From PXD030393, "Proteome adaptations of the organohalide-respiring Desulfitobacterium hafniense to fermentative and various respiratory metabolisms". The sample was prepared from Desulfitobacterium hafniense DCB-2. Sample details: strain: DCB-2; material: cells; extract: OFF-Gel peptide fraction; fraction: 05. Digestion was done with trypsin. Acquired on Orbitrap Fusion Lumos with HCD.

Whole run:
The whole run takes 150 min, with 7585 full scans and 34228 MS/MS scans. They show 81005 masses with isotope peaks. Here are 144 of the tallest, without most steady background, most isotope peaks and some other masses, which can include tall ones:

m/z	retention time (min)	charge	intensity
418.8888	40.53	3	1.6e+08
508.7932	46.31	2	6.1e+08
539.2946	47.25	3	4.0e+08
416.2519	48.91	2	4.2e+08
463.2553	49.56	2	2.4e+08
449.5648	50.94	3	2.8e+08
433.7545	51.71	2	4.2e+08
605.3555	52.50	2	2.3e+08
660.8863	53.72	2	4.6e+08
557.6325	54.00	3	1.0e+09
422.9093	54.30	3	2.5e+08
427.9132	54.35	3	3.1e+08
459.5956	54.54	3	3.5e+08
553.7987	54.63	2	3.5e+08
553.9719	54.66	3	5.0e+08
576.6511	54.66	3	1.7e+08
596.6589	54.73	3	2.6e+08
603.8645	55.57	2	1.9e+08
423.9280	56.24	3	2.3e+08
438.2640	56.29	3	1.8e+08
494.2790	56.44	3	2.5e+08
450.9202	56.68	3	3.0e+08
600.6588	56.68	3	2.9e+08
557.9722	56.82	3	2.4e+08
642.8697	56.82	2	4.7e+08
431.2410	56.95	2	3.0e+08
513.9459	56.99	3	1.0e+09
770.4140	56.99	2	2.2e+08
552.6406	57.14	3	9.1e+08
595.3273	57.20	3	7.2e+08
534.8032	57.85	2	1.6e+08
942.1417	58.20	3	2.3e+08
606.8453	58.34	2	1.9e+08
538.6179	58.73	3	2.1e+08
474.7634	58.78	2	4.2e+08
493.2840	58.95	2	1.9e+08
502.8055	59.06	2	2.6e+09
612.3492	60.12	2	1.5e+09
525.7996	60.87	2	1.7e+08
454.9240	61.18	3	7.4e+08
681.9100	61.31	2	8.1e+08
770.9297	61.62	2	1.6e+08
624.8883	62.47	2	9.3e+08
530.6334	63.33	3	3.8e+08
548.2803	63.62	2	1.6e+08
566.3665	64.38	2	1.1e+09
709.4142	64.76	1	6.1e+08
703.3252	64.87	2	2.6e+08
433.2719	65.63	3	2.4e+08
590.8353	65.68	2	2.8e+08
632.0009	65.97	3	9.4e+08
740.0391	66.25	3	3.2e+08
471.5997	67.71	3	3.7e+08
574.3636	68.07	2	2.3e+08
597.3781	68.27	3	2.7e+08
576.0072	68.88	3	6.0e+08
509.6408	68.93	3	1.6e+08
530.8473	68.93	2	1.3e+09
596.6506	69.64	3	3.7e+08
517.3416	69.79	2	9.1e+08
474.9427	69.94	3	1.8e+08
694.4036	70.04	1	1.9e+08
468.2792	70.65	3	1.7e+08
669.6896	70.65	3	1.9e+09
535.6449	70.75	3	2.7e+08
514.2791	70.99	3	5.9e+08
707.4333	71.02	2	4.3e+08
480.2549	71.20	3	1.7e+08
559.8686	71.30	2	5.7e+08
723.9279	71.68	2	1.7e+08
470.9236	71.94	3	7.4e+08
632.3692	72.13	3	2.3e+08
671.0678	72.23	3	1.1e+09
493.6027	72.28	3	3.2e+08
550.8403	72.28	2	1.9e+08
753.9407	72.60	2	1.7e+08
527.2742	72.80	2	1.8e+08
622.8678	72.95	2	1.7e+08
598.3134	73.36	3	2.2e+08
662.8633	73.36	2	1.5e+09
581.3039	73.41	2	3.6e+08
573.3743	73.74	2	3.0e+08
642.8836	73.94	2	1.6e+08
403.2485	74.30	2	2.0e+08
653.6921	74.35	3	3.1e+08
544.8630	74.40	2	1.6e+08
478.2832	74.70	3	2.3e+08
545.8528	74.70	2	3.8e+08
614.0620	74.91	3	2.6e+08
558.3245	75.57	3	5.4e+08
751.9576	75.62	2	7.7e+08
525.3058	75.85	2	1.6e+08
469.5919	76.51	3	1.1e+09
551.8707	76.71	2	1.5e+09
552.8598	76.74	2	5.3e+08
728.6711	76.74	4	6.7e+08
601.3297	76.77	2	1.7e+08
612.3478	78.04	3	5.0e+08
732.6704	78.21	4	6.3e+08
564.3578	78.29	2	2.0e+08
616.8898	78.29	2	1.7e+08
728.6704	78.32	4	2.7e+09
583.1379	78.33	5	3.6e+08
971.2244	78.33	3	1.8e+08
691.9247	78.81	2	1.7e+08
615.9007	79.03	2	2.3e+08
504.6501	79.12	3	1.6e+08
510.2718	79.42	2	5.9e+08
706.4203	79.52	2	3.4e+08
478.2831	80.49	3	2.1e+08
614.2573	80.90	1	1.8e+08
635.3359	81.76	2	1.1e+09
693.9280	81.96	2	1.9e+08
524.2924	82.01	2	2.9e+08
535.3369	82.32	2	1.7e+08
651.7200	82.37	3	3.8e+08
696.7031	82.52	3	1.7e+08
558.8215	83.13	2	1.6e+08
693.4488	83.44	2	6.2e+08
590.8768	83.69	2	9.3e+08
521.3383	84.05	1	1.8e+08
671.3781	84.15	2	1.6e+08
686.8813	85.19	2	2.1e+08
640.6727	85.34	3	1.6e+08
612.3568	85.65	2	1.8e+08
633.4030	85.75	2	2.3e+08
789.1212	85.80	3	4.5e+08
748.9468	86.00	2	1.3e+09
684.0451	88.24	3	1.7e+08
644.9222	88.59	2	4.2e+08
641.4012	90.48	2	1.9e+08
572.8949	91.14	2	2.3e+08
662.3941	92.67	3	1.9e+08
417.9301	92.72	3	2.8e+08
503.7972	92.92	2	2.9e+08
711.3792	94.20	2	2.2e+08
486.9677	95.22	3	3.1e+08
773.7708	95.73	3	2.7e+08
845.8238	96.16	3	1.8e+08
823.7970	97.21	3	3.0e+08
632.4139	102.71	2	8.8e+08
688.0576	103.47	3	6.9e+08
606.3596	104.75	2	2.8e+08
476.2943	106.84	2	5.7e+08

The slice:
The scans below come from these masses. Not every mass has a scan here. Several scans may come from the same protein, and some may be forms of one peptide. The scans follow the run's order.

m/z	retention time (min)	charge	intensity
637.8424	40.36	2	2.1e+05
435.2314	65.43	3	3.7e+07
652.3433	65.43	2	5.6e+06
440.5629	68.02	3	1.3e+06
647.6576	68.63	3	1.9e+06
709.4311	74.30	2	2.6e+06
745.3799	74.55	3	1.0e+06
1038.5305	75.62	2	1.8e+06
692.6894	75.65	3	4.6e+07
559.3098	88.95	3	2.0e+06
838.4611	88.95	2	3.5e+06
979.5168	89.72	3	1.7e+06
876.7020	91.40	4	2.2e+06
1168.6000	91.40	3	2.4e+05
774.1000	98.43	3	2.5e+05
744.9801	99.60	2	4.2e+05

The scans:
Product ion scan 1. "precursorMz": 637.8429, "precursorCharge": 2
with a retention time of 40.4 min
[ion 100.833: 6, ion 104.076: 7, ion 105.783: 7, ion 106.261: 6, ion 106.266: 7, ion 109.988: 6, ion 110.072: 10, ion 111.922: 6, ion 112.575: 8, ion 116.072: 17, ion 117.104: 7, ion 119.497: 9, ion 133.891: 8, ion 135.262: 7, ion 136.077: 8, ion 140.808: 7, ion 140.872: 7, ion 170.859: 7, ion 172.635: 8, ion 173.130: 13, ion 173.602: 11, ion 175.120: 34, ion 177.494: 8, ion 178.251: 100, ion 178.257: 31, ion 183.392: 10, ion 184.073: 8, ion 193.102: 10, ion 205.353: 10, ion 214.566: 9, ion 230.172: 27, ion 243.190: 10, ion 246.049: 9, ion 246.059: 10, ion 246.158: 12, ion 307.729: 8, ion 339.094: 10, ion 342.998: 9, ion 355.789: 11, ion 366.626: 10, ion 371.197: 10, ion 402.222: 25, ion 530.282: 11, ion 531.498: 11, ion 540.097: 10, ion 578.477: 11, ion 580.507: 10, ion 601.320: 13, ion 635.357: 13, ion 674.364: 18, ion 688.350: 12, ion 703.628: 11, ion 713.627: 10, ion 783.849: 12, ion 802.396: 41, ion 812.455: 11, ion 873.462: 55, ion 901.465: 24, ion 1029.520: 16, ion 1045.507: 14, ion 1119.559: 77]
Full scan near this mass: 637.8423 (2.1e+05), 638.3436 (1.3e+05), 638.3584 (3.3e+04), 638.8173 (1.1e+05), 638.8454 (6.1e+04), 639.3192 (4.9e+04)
Proposed peptides:
- [TMT6plex]-GDQASNVQAR 99%
Fragment annotation:
- y1, 175.120
- y2, 246.158
- y6, 674.364
- y8, 873.462
- b2, 402.222
- b3, 530.282
- b4, 601.320
- b5, 688.350
- b6, 802.396
- b7, 901.465
- b8, 1029.520
- tag ion, 230.172

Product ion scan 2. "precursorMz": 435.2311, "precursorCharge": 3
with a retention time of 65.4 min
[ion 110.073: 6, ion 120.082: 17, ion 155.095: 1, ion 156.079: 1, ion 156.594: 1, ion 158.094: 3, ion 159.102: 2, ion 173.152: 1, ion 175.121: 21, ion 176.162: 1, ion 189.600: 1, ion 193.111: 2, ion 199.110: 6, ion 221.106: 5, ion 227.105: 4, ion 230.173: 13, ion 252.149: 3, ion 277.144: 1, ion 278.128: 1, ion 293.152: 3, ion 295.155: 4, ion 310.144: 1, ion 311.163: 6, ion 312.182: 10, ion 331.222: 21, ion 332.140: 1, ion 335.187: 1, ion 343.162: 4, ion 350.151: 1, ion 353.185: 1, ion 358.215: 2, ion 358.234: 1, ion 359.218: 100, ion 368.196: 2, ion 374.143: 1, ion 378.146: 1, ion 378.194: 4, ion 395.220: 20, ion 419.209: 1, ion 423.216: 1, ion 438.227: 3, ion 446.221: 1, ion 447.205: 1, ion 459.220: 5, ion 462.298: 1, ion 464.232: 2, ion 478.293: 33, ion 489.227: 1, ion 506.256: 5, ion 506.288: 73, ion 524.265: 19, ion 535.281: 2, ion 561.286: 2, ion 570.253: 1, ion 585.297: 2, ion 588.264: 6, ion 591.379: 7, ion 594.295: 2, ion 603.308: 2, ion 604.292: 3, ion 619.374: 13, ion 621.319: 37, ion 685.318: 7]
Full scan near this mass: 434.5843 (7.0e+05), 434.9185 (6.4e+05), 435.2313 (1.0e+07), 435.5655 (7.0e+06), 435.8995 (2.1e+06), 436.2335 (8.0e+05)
Proposed peptides:
- [TMT6plex]-EFLPEM[Oxidation]HR 99%
Fragment annotation:
- y1, 175.121
- y2, 312.182
- y2++, 156.594
- y3, 459.220
- y4, 588.264
- y5, 685.318
- y5++, 343.162
- b1, 359.218
- b2, 506.288
- b3, 619.374
- y1-NH3, 158.094
- y2-NH3, 295.155
- y3-CH4SO, 395.220
- y4-CH4SO, 524.265
- y4-H2O, 570.253
- y5-CH4SO, 621.319
- y5-CH4SO++, 311.163
- y7-H2O++, 464.232
- a1, 331.222
- a2, 478.293
- a3, 591.379
- internal PE-CO, 199.110
- internal PE, 227.105
- internal FLP, 358.215
- internal PEM[Oxidation], 374.143
- Imm-H, 110.073
- Imm-F, 120.082
- tag ion, 230.173

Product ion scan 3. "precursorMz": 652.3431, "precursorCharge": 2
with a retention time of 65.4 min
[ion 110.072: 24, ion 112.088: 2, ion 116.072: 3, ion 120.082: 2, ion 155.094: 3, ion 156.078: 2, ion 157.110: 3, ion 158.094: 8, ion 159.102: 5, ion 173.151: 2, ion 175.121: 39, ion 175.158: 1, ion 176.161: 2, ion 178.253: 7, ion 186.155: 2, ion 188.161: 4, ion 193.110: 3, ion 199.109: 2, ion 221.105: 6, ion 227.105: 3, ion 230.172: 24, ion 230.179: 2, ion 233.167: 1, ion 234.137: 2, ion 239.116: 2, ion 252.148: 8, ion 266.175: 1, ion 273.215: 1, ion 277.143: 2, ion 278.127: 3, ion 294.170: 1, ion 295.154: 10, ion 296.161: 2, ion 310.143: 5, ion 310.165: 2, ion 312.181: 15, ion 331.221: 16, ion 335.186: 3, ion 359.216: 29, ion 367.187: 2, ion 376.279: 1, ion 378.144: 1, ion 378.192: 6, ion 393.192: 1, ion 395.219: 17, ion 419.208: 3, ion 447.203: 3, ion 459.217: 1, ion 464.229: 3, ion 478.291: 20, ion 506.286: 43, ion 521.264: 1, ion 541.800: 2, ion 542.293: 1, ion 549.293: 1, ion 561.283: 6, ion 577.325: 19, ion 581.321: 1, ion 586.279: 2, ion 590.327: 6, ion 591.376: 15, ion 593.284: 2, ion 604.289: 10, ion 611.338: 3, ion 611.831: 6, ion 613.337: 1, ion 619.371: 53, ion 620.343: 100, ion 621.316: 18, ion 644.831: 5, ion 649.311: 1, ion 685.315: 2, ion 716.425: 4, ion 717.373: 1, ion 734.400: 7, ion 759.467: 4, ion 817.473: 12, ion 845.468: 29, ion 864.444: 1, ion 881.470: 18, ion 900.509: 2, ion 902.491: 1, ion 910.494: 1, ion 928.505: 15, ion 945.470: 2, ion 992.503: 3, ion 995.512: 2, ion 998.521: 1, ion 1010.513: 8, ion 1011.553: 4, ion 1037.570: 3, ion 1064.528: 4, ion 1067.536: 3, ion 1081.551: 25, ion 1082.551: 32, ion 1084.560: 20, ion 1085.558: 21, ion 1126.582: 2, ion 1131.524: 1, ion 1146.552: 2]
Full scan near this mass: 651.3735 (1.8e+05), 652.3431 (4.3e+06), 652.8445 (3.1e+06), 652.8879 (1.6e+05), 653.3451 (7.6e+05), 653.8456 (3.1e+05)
Same neutral mass as scan 2, at another charge and at about the same time. The peaks in common include scan 2's b1, b2, b3, y1, y2, y3 and y5.
Proposed peptides:
- [TMT6plex]-EFLPEM[Oxidation]HR 99%
Fragment annotation:
- y1, 175.121
- y2, 312.181
- y3, 459.217
- y5, 685.315
- y7, 945.470
- b1, 359.216
- b2, 506.286
- b3, 619.371
- b4, 716.425
- b5, 845.468
- b6, 992.503
- y1-H2O, 157.110
- y1-NH3, 158.094
- y2-H2O, 294.170
- y2-NH3, 295.154
- y3-CH4SO, 395.219
- y5-CH4SO, 621.316
- y6-CH4SO, 734.400
- y7-CH4SO, 881.470
- y7-H2O++, 464.229
- b6-CH4SO, 928.505
- a1, 331.221
- a2, 478.291
- a3, 591.376
- a5, 817.473
- precursor-CH4SO++, 620.343
- Imm-H, 110.072
- Imm-R-NH3, 112.088
- Imm-F, 120.082
- tag ion, 230.172

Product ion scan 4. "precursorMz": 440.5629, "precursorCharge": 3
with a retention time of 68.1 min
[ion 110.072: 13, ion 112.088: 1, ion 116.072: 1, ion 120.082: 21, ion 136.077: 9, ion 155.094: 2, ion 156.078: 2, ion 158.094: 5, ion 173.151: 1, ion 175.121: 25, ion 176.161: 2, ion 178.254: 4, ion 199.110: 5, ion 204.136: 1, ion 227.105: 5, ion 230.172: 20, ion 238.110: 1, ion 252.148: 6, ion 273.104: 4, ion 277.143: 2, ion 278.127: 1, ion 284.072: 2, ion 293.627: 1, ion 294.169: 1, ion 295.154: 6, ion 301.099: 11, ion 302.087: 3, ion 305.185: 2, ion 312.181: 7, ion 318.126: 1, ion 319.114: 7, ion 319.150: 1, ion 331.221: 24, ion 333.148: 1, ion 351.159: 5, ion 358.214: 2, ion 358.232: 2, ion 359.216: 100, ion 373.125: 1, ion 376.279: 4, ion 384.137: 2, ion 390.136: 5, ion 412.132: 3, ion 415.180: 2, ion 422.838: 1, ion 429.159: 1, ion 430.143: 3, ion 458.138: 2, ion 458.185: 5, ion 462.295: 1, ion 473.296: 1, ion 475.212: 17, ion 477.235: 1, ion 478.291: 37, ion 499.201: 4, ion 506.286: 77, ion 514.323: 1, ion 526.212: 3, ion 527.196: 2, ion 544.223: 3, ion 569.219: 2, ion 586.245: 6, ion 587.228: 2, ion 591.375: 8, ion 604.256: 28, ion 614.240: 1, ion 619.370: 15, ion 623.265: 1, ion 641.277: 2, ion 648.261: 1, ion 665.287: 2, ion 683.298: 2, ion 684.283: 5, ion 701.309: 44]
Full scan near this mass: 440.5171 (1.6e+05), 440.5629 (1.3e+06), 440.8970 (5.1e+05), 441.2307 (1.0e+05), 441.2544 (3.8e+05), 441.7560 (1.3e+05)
Compared with scan 3, this peptide measures about 16.00 Da heavier. The peaks in common include that scan's b1, b2, b3, y1 and y2. Moved by the same mass: that scan's y3 to 475.212, y5 to 701.309.
Proposed peptides:
- [TMT6plex]-EFLPEM[Dioxidation]HR 90%
Fragment annotation:
- y1, 175.121
- y2, 312.181
- y3, 475.212
- y3++, 238.110
- y4, 604.256
- y5, 701.309
- y5++, 351.159
- b1, 359.216
- b2, 506.286
- b3, 619.370
- y1-NH3, 158.094
- y2-H2O, 294.169
- y2-NH3, 295.154
- y3-NH3, 458.185
- y4-H2O, 586.245
- y4-NH3, 587.228
- y4-H2O++, 293.627
- y5-H2O, 683.298
- y5-NH3, 684.283
- a1, 331.221
- a2, 478.291
- a3, 591.375
- internal PE-CO, 199.110
- internal PE, 227.105
- internal M[Dioxidation]H-CO, 273.104
- internal M[Dioxidation]H, 301.099
- internal FLP, 358.214
- internal PEM[Dioxidation], 390.136
- internal EM[Dioxidation]H-H2O, 412.132
- internal EM[Dioxidation]H, 430.143
- internal PEM[Dioxidation]H, 527.196
- Imm-H, 110.072
- Imm-R-NH3, 112.088
- Imm-F, 120.082
- tag ion, 230.172

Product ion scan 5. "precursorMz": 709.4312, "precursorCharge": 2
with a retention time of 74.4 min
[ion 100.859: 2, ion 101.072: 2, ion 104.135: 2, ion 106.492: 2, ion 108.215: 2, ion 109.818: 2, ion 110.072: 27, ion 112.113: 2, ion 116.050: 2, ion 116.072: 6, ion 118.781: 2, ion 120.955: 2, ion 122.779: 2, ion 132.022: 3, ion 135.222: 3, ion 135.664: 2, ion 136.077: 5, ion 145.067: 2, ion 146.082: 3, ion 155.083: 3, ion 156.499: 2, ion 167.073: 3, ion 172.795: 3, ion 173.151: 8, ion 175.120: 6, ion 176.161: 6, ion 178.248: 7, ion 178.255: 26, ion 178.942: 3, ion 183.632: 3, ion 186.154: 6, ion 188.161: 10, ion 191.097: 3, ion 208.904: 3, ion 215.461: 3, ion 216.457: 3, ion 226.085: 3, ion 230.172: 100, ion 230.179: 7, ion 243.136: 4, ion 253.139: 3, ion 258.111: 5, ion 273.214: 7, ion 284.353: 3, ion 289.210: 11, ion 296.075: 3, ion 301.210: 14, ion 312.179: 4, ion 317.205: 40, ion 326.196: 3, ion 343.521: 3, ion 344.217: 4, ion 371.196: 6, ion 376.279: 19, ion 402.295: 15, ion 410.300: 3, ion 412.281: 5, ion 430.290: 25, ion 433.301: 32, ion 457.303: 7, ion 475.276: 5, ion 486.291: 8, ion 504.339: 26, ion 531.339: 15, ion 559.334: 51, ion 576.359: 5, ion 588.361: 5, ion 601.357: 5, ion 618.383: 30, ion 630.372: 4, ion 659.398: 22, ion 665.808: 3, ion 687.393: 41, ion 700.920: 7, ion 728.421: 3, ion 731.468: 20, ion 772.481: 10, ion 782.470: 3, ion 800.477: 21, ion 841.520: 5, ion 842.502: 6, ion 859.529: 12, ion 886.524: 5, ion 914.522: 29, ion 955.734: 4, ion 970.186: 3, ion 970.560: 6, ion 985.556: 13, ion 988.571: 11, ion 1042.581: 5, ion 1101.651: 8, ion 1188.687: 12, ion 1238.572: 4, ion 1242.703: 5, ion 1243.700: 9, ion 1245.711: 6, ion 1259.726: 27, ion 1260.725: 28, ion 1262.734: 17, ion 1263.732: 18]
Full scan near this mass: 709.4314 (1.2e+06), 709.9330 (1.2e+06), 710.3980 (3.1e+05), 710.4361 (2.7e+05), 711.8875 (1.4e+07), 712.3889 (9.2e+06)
Proposed peptides:
- [TMT6plex]-SLEQLNAGK[TMT6plex] 99%
Fragment annotation:
- y1, 376.279
- y2, 433.301
- y3, 504.339
- y4, 618.383
- y5, 731.468
- y6, 859.529
- y7, 988.571
- y8, 1101.651
- b1, 317.205
- b2, 430.290
- b3, 559.334
- b4, 687.393
- b5, 800.477
- b6, 914.522
- b7, 985.556
- b8, 1042.581
- y4-NH3, 601.357
- y6-NH3, 842.502
- y7-H2O, 970.560
- b2-H2O, 412.281
- b5-H2O, 782.470
- a1, 289.210
- a2, 402.295
- a3, 531.339
- a4, 659.398
- a5, 772.481
- a6, 886.524
- precursor-NH3++, 700.920
- internal LE, 243.136
- internal EQ, 258.111
- internal LEQ, 371.196
- Imm-Q, 101.072
- tag ion, 230.172

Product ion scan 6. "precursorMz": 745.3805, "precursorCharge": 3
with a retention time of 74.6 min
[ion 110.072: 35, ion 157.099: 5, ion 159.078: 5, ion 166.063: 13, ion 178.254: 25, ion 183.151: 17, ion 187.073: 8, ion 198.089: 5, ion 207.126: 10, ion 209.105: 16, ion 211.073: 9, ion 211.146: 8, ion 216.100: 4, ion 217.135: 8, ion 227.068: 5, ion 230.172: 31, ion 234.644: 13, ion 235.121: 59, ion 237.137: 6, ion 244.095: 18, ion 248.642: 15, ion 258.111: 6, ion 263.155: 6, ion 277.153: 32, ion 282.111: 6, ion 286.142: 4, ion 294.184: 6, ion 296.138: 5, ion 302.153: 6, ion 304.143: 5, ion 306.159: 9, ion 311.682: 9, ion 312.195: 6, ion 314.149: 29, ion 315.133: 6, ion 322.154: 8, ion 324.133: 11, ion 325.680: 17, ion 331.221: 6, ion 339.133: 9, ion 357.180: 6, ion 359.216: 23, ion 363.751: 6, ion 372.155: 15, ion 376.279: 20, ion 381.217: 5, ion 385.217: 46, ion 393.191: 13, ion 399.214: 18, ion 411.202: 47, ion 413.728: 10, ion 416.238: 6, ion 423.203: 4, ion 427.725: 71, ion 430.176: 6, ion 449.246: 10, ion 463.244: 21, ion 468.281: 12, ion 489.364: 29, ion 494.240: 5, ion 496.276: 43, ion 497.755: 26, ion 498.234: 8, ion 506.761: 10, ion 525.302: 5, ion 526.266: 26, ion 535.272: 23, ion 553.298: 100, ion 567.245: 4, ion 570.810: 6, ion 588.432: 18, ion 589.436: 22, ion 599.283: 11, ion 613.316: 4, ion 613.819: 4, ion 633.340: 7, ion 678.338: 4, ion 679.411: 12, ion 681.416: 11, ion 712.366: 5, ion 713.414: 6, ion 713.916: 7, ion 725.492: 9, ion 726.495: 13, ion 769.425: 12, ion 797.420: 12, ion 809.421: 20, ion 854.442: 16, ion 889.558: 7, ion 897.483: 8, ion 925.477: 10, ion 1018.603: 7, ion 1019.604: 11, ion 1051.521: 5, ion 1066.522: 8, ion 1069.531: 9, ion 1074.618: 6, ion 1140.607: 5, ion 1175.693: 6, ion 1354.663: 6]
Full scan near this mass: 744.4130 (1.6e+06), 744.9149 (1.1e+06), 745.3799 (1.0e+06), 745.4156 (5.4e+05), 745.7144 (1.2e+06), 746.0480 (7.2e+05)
Proposed peptides:
- [TMT6plex]-EHGPFGASGVGEAPLTSPHAS 99%
Fragment annotation:
- y3, 314.149
- y4, 411.202
- y5, 498.234
- y6, 599.283
- y7, 712.366
- y8, 809.421
- y11, 1066.522
- b1, 359.216
- b2, 496.276
- b2++, 248.642
- b3, 553.298
- b3++, 277.153
- b4++, 325.680
- b5, 797.420
- b5++, 399.214
- b6, 854.442
- b6++, 427.725
- b7, 925.477
- b7++, 463.244
- b8++, 506.761
- b9, 1069.531
- b9++, 535.272
- b11++, 613.316
- b12, 1354.663
- y2-H2O, 159.078
- y3-H2O, 296.138
- y4-H2O, 393.191
- b8-H2O++, 497.755
- b9-H2O, 1051.521
- b9-H2O++, 526.266
- a1, 331.221
- a2, 468.281
- a3, 525.302
- a5, 769.425
- a7, 897.483
- internal GV, 157.099
- internal PL-CO, 183.151
- internal GE, 187.073
- internal GAS-H2O, 198.089
- internal PH-CO, 207.126
- internal HA, 209.105
- internal PL, 211.146
- internal GAS, 216.100
- internal PH, 235.121
- internal GEA, 258.111
- internal VGE, 286.142
- internal PLT-H2O, 294.184
- internal GPF, 302.153
- internal SPH-H2O, 304.143
- internal PHA, 306.159
- internal PLT, 312.195
- internal SPH, 322.154
- internal VGEA, 357.180
- internal TSPH, 423.203
- internal PLTSPH, 633.340
- Imm-H, 110.072
- tag ion, 230.172
- b11++ 13C, 613.819

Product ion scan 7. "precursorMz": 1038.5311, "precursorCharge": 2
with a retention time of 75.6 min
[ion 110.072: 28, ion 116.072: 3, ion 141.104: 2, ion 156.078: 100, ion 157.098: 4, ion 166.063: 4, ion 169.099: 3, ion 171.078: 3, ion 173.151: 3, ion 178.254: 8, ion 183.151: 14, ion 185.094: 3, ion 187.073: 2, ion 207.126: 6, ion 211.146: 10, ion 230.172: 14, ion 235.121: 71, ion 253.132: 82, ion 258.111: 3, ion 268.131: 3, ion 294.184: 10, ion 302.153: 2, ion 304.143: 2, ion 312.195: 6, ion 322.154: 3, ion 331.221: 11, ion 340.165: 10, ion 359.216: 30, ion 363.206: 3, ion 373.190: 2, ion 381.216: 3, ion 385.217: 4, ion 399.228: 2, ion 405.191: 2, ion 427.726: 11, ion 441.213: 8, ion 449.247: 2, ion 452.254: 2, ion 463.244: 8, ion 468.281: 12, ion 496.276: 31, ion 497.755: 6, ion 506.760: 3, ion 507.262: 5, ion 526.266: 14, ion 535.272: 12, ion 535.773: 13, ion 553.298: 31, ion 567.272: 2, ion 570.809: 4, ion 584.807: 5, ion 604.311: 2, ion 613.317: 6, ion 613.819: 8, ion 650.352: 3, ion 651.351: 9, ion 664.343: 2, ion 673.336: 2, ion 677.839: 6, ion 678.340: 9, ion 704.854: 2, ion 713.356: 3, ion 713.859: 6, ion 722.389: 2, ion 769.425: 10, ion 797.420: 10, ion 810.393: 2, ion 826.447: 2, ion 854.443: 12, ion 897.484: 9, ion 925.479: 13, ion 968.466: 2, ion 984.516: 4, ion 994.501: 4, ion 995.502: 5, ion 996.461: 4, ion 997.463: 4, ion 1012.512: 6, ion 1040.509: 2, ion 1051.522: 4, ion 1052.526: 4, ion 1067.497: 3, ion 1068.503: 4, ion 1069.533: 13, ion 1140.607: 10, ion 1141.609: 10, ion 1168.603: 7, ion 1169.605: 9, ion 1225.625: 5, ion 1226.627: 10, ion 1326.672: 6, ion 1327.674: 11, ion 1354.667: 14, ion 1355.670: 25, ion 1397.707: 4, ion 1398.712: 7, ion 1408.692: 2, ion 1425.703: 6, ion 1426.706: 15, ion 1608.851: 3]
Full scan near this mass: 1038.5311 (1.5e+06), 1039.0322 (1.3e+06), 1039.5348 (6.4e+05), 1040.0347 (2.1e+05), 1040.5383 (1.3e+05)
Compared with scan 6, this peptide measures about 158.07 Da lighter. The peaks in common include that scan's b3, b5, b6, b7, b9, b9++, b11++ and b12. Moved by the same mass: scan 6's y3 to 156.078 (y1 here), y4 to 253.132 (y2 here), y5 to 340.165 (y3 here), y6 to 441.213 (y4 here), y8 to 651.351 (y6 here).
Proposed peptides:
- [TMT6plex]-EHGPFGASGVGEAPLTSPH 99%
Fragment annotation:
- y1, 156.078
- y2, 253.132
- y3, 340.165
- y4, 441.213
- y6, 651.351
- y7, 722.389
- y15, 1426.706
- y15++, 713.859
- b1, 359.216
- b2, 496.276
- b3, 553.298
- b4, 650.352
- b5, 797.420
- b6, 854.443
- b7, 925.479
- b8, 1012.512
- b9, 1069.533
- b9++, 535.272
- b10, 1168.603
- b10++, 584.807
- b11, 1225.625
- b11++, 613.317
- b12, 1354.667
- b12++, 677.839
- b13, 1425.703
- b13++, 713.356
- y2-H2O, 235.121
- y3-H2O, 322.154
- y15-H2O, 1408.692
- y15-H2O++, 704.854
- b8-H2O, 994.501
- b9-H2O, 1051.522
- b9-H2O++, 526.266
- b11-H2O++, 604.311
- a1, 331.221
- a2, 468.281
- a5, 769.425
- a6, 826.447
- a7, 897.484
- a8, 984.516
- a10, 1140.607
- a12, 1326.672
- a13, 1397.707
- internal AP-CO, 141.104
- internal GV, 157.098
- internal AP, 169.099
- internal PL-CO, 183.151
- internal SP, 185.094
- internal GE, 187.073
- internal PL, 211.146
- internal GEA, 258.111
- internal PLT-H2O, 294.184
- internal GPF, 302.153
- internal PLT, 312.195
- internal PFGA, 373.190
- internal PLTS, 399.228
- Imm-H, 110.072
- tag ion, 230.172
- b9++ 13C, 535.773
- b11++ 13C, 613.819
- b12++ 13C, 678.340
- b8-H2O 13C, 995.502
- b9-H2O 13C, 1052.526
- a10 13C, 1141.609
- b10 13C, 1169.605
- a13 13C, 1398.712

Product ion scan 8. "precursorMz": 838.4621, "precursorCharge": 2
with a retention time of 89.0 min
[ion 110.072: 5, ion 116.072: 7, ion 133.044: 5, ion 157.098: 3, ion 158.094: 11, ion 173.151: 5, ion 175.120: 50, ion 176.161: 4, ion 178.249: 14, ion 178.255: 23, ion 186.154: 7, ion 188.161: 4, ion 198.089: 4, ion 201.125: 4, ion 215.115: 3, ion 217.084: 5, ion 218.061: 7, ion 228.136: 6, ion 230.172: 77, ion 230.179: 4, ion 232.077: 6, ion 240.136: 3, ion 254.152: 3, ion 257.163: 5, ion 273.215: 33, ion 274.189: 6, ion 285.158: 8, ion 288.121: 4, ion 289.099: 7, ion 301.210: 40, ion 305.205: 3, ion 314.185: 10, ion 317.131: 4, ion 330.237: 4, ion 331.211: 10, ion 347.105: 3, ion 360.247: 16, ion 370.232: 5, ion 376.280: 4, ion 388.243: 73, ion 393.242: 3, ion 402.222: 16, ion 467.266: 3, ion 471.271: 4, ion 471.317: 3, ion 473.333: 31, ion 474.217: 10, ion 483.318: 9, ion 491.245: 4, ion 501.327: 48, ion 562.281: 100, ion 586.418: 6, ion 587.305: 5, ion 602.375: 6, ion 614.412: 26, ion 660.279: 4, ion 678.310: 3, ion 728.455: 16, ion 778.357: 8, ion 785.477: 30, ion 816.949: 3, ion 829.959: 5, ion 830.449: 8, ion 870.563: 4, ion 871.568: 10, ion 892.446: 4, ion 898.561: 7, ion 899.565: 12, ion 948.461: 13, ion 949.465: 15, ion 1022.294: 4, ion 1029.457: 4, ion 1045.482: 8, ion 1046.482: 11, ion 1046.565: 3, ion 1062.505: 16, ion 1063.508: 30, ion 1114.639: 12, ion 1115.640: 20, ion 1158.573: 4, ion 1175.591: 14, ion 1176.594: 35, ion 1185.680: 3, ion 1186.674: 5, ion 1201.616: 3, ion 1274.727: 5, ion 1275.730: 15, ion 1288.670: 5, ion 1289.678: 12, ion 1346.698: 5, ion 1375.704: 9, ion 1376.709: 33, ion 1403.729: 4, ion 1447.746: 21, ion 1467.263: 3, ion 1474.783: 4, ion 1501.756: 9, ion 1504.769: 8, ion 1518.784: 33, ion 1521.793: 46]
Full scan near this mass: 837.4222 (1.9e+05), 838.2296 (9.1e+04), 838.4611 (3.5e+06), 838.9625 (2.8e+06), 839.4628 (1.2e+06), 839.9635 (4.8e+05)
Proposed peptides:
- [TMT6plex]-ASIINGITDAC[Carbamidomethyl]GVR 99%
Fragment annotation:
- y1, 175.120
- y2, 274.189
- y3, 331.211
- y4, 491.245
- y5, 562.281
- y7, 778.357
- y9, 948.461
- y10, 1062.505
- y11, 1175.591
- y12, 1288.670
- y13, 1375.704
- b1, 301.210
- b2, 388.243
- b3, 501.327
- b4, 614.412
- b5, 728.455
- b6, 785.477
- b7, 898.561
- b9, 1114.639
- b10, 1185.680
- y1-NH3, 158.094
- y2-NH3, 257.163
- y3-NH3, 314.185
- y4-NH3, 474.217
- y6-NH3, 660.279
- y10-NH3, 1045.482
- y11-NH3, 1158.573
- b2-H2O, 370.232
- b3-H2O, 483.318
- a1, 273.215
- a2, 360.247
- a3, 473.333
- a4, 586.418
- a7, 870.563
- internal GV, 157.098
- internal SI, 201.125
- internal TD, 217.084
- internal C[Carbamidomethyl]G, 218.061
- internal IN, 228.136
- internal AC[Carbamidomethyl], 232.077
- internal ING, 285.158
- internal TDA, 288.121
- internal AC[Carbamidomethyl]G, 289.099
- internal C[Carbamidomethyl]GV, 317.131
- internal DAC[Carbamidomethyl], 347.105
- Imm-C(cam), 133.044
- tag ion, 230.172
- y9 13C, 949.465

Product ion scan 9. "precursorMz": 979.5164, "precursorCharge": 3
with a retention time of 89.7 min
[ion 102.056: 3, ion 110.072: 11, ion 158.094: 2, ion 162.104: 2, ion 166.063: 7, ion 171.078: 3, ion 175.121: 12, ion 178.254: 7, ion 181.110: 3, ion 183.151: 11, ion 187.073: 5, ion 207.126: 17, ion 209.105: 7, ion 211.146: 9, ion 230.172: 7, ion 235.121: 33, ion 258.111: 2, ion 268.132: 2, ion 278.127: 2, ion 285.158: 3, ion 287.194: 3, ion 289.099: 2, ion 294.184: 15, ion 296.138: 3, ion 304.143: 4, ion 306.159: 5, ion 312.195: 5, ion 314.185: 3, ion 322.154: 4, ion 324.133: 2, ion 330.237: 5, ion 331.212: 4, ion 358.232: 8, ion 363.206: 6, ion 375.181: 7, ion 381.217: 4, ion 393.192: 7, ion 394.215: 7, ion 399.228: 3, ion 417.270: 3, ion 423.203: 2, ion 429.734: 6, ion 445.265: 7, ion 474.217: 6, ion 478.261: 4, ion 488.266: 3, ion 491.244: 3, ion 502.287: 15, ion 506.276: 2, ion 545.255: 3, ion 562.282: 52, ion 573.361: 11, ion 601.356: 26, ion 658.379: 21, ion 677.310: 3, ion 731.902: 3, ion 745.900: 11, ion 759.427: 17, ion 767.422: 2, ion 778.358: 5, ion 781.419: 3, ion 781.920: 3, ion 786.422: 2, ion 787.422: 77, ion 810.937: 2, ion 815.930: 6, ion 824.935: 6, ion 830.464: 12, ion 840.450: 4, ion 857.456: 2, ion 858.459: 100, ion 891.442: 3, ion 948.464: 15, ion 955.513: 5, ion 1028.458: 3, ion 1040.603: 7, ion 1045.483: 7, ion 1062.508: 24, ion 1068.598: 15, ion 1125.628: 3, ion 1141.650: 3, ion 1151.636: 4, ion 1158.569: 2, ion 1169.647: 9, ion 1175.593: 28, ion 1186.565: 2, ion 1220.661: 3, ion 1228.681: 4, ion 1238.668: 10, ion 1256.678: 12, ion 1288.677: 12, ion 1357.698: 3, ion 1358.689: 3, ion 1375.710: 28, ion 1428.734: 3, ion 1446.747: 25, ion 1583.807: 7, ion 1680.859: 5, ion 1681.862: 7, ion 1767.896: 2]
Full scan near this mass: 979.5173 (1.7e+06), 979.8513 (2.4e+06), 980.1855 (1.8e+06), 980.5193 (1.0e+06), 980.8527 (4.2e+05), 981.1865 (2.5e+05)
Compared with scan 8, this peptide measures about 1260.62 Da heavier. Recurring here: scan 8's y4, y5, y7, y9, y10, y11, y12 and y13.
Proposed peptides:
- [TMT6plex]-GASGVGEAPLTSPHASIINGITDAC[Carbamidomethyl]GVR 99%
Fragment annotation:
- y1, 175.121
- y3, 331.212
- y4, 491.244
- y5, 562.282
- y6, 677.310
- y7, 778.358
- y8, 891.442
- y9, 948.464
- y10, 1062.508
- y11, 1175.593
- y12, 1288.677
- y13, 1375.710
- y14, 1446.747
- y15, 1583.807
- y16, 1680.859
- y17, 1767.896
- b1, 287.194
- b2, 358.232
- b3, 445.265
- b4, 502.287
- b5, 601.356
- b6, 658.379
- b7, 787.422
- b8, 858.459
- b9, 955.513
- b10, 1068.598
- b11, 1169.647
- b12, 1256.678
- b14++, 745.900
- b15++, 781.419
- b16++, 824.935
- y1-NH3, 158.094
- y3-NH3, 314.185
- y4-NH3, 474.217
- y5-NH3, 545.255
- y10-NH3, 1045.483
- y11-NH3, 1158.569
- y13-H2O, 1357.698
- y13-NH3, 1358.689
- y14-H2O, 1428.734
- b8-H2O, 840.450
- b11-H2O, 1151.636
- b12-H2O, 1238.668
- b16-H2O++, 815.930
- a2, 330.237
- a3, 417.270
- a5, 573.361
- a7, 759.427
- a8, 830.464
- a10, 1040.603
- a11, 1141.650
- a12, 1228.681
- internal HA-CO, 181.110
- internal PL-CO, 183.151
- internal GE, 187.073
- internal PH-CO, 207.126
- internal HA, 209.105
- internal PL, 211.146
- internal PH, 235.121
- internal GEA, 258.111
- internal HAS-H2O, 278.127
- internal ING, 285.158
- internal AC[Carbamidomethyl]G, 289.099
- internal PLT-H2O, 294.184
- internal HAS, 296.138
- internal SPH-H2O, 304.143
- internal PHA, 306.159
- internal PLT, 312.195
- internal SPH, 322.154
- internal SPHA, 393.192
- internal PLTS, 399.228
- internal TSPH, 423.203
- internal PHASI, 506.276
- Imm-E, 102.056
- Imm-H, 110.072
- tag ion, 230.172
- b15++ 13C, 781.920
- y16 13C, 1681.862

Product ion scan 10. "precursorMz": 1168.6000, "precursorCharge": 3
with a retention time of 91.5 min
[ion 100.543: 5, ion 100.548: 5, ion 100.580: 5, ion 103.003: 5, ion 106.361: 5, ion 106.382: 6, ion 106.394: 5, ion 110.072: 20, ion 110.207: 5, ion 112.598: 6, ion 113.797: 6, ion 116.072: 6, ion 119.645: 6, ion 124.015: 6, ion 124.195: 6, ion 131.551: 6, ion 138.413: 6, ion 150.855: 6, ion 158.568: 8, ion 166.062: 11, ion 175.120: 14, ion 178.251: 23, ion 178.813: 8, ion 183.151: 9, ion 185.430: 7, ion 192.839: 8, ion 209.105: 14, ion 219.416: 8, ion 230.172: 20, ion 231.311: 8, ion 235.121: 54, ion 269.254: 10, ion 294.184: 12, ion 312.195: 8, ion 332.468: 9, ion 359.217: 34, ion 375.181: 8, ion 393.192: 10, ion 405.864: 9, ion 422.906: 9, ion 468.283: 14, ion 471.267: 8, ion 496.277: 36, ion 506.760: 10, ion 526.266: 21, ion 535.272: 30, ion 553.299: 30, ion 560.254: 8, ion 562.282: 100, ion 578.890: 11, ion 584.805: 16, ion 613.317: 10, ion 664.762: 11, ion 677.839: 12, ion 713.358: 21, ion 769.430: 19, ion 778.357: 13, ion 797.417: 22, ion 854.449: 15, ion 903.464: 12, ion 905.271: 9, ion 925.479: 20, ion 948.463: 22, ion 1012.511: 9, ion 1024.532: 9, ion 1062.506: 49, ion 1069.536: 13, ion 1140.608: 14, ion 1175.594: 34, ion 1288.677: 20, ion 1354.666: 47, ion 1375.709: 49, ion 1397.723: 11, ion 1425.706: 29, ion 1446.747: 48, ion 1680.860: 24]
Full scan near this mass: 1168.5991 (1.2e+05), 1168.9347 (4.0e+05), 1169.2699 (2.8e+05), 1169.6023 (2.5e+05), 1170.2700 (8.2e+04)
Against scan 9, this peptide measures about 567.25 Da heavier. The peaks in common include that scan's y7, y9, y10, y11, y12, y13, y14 and y16. Moved by the same mass: that scan's b1 to 854.449 (b6 here), b2 to 925.479 (b7 here), b3 to 1012.511 (b8 here), b4 to 1069.536 (b9 here), b7 to 1354.666 (b12 here).
Proposed peptides:
- [TMT6plex]-EHGPFGASGVGEAPLTSPHASIINGITDAC[Carbamidomethyl]GVR 99%
Fragment annotation:
- y1, 175.120
- y5, 562.282
- y7, 778.357
- y9, 948.463
- y10, 1062.506
- y11, 1175.594
- y12, 1288.677
- y13, 1375.709
- y14, 1446.747
- y16, 1680.860
- b1, 359.217
- b2, 496.277
- b3, 553.299
- b5, 797.417
- b6, 854.449
- b7, 925.479
- b8, 1012.511
- b8++, 506.760
- b9, 1069.536
- b9++, 535.272
- b10++, 584.805
- b11++, 613.317
- b12, 1354.666
- b12++, 677.839
- b13, 1425.706
- b13++, 713.358
- b9-H2O++, 526.266
- b17-H2O++, 903.464
- a2, 468.283
- a5, 769.430
- internal HA, 209.105
- internal PH, 235.121
- internal PLT-H2O, 294.184
- internal PLT, 312.195
- internal SPHA, 393.192
- Imm-H, 110.072
- tag ion, 230.172

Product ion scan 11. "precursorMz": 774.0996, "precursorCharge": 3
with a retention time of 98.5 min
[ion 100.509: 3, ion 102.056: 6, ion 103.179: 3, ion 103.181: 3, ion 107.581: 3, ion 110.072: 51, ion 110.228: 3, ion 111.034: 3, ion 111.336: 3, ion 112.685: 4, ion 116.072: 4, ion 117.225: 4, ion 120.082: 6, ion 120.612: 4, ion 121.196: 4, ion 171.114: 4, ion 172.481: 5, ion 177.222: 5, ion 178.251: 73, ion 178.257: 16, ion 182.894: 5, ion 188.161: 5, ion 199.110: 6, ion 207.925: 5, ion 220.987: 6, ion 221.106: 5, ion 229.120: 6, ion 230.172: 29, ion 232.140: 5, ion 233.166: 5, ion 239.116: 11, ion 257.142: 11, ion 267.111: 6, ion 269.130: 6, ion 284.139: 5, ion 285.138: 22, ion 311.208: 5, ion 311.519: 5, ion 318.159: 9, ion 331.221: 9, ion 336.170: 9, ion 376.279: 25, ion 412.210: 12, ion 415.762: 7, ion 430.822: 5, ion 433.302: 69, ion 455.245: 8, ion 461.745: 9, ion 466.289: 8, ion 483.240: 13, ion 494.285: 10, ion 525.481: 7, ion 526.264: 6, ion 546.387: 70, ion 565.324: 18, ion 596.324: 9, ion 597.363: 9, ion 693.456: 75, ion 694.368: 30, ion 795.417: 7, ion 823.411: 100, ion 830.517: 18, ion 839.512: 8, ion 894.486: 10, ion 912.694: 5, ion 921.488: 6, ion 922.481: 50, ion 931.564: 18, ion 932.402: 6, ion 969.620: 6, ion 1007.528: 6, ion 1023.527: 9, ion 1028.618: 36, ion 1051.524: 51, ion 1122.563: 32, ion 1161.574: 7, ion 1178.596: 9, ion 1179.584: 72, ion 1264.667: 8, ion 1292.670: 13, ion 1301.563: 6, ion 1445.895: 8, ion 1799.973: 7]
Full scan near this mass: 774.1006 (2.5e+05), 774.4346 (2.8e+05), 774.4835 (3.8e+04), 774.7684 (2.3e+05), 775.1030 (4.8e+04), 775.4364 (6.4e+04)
Proposed peptides:
- [TMT6plex]-TYAEQ[Deamidated]VEAGLPTHFIGK[TMT6plex] 99%
Fragment annotation:
- y1, 376.279
- y2, 433.302
- y3, 546.387
- y4, 693.456
- y5, 830.517
- y5++, 415.762
- y6, 931.564
- y6++, 466.289
- y7, 1028.618
- b1, 331.221
- b2, 494.285
- b3, 565.324
- b4, 694.368
- b5, 823.411
- b6, 922.481
- b7, 1051.524
- b8, 1122.563
- b9, 1179.584
- b10, 1292.670
- b9-H2O, 1161.574
- a5, 795.417
- a6, 894.486
- a7, 1023.527
- a10, 1264.667
- internal GL, 171.114
- internal PT, 199.110
- internal TH-H2O, 221.106
- internal Q[Deamidated]V, 229.120
- internal TH, 239.116
- internal HF-CO, 257.142
- internal HF, 285.138
- internal PTH-H2O, 318.159
- internal PTH, 336.170
- internal HFIG, 455.245
- internal PTHF, 483.240
- internal PTHFI, 596.324
- Imm-E, 102.056
- Imm-H, 110.072
- Imm-F, 120.082
- tag ion, 230.172

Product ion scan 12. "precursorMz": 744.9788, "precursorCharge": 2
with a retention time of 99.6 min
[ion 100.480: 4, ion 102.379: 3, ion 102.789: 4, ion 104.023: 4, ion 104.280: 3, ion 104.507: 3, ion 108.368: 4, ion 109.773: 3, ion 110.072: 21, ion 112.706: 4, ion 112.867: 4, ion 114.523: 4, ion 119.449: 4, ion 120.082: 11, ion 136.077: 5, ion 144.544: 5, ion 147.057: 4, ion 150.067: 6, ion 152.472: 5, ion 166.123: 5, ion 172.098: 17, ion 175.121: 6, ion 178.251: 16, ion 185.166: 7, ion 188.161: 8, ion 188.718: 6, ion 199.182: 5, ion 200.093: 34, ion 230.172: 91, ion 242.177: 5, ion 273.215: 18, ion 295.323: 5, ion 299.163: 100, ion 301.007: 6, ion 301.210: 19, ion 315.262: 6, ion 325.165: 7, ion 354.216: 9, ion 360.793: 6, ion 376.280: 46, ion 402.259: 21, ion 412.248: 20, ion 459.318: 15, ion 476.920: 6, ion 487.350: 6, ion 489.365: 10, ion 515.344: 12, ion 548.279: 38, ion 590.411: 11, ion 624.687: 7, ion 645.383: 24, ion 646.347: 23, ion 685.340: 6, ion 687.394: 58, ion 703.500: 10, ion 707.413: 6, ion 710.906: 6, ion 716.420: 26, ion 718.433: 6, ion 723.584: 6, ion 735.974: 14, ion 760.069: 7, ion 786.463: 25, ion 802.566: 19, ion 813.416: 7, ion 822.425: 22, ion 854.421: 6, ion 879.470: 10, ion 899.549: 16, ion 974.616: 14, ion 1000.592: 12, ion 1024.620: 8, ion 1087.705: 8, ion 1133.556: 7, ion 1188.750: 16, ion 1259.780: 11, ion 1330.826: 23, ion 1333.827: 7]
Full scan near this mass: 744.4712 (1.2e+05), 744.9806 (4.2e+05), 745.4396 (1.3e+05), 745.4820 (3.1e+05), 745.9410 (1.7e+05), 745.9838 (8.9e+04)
Proposed peptides:
- [TMT6plex]-ATIGDVITLK[TMT6plex] 99%
Fragment annotation:
- y1, 376.280
- y2, 489.365
- y3, 590.411
- y4, 703.500
- y5, 802.566
- y7, 974.616
- y8, 1087.705
- y9, 1188.750
- b1, 301.210
- b2, 402.259
- b3, 515.344
- b5, 687.394
- b6, 786.463
- b7, 899.549
- b8, 1000.592
- a1, 273.215
- a3, 487.350
- precursor-H2O++, 735.974
- tag ion, 230.172

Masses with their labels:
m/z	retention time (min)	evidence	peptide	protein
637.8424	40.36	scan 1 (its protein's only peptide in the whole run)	[TMT6plex]-GDQASNVQAR	Cold-shock DNA-binding domain protein (B8FYZ2) (rests on one peptide)
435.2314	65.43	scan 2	[TMT6plex]-EFLPEM[Oxidation]HR	Oligopeptidase F (B8G012)
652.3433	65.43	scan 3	[TMT6plex]-EFLPEM[Oxidation]HR	Oligopeptidase F (B8G012)
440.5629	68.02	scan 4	[TMT6plex]-EFLPEM[Dioxidation]HR	Oligopeptidase F (B8G012)
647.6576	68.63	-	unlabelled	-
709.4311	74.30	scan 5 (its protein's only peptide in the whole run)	[TMT6plex]-SLEQLNAGK[TMT6plex]	Addiction module antitoxin, RelB/DinJ family (B8FVC4) (rests on one peptide)
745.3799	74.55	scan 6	[TMT6plex]-EHGPFGASGVGEAPLTSPHAS	Aldehyde oxidase and xanthine dehydrogenase molybdopterin binding (B8G1B6)
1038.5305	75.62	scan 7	[TMT6plex]-EHGPFGASGVGEAPLTSPH	Aldehyde oxidase and xanthine dehydrogenase molybdopterin binding (B8G1B6)
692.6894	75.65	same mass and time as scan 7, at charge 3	[TMT6plex]-EHGPFGASGVGEAPLTSPH	Aldehyde oxidase and xanthine dehydrogenase molybdopterin binding (B8G1B6)
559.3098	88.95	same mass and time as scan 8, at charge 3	[TMT6plex]-ASIINGITDAC[Carbamidomethyl]GVR	Aldehyde oxidase and xanthine dehydrogenase molybdopterin binding (B8G1B6)
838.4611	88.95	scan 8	[TMT6plex]-ASIINGITDAC[Carbamidomethyl]GVR	Aldehyde oxidase and xanthine dehydrogenase molybdopterin binding (B8G1B6)
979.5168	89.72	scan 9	[TMT6plex]-GASGVGEAPLTSPHASIINGITDAC[Carbamidomethyl]GVR	Aldehyde oxidase and xanthine dehydrogenase molybdopterin binding (B8G1B6)
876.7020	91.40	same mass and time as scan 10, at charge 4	[TMT6plex]-EHGPFGASGVGEAPLTSPHASIINGITDAC[Carbamidomethyl]GVR	Aldehyde oxidase and xanthine dehydrogenase molybdopterin binding (B8G1B6)
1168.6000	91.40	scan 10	[TMT6plex]-EHGPFGASGVGEAPLTSPHASIINGITDAC[Carbamidomethyl]GVR	Aldehyde oxidase and xanthine dehydrogenase molybdopterin binding (B8G1B6)
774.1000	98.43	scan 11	[TMT6plex]-TYAEQ[Deamidated]VEAGLPTHFIGK[TMT6plex]	Aldehyde oxidase and xanthine dehydrogenase molybdopterin binding (B8G1B6)
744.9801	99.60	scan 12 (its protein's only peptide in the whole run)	[TMT6plex]-ATIGDVITLK[TMT6plex]	BIG2 domain-containing protein (Q24ZM7) (rests on one peptide)

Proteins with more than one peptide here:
- Scans 6, 7, 8, 9, 10 and 11: 6 peptides of Aldehyde oxidase and xanthine dehydrogenase molybdopterin binding (Dhaf_3146, B8G1B6). These scans cover residues 728-744 and 859-891 of its 910 residues.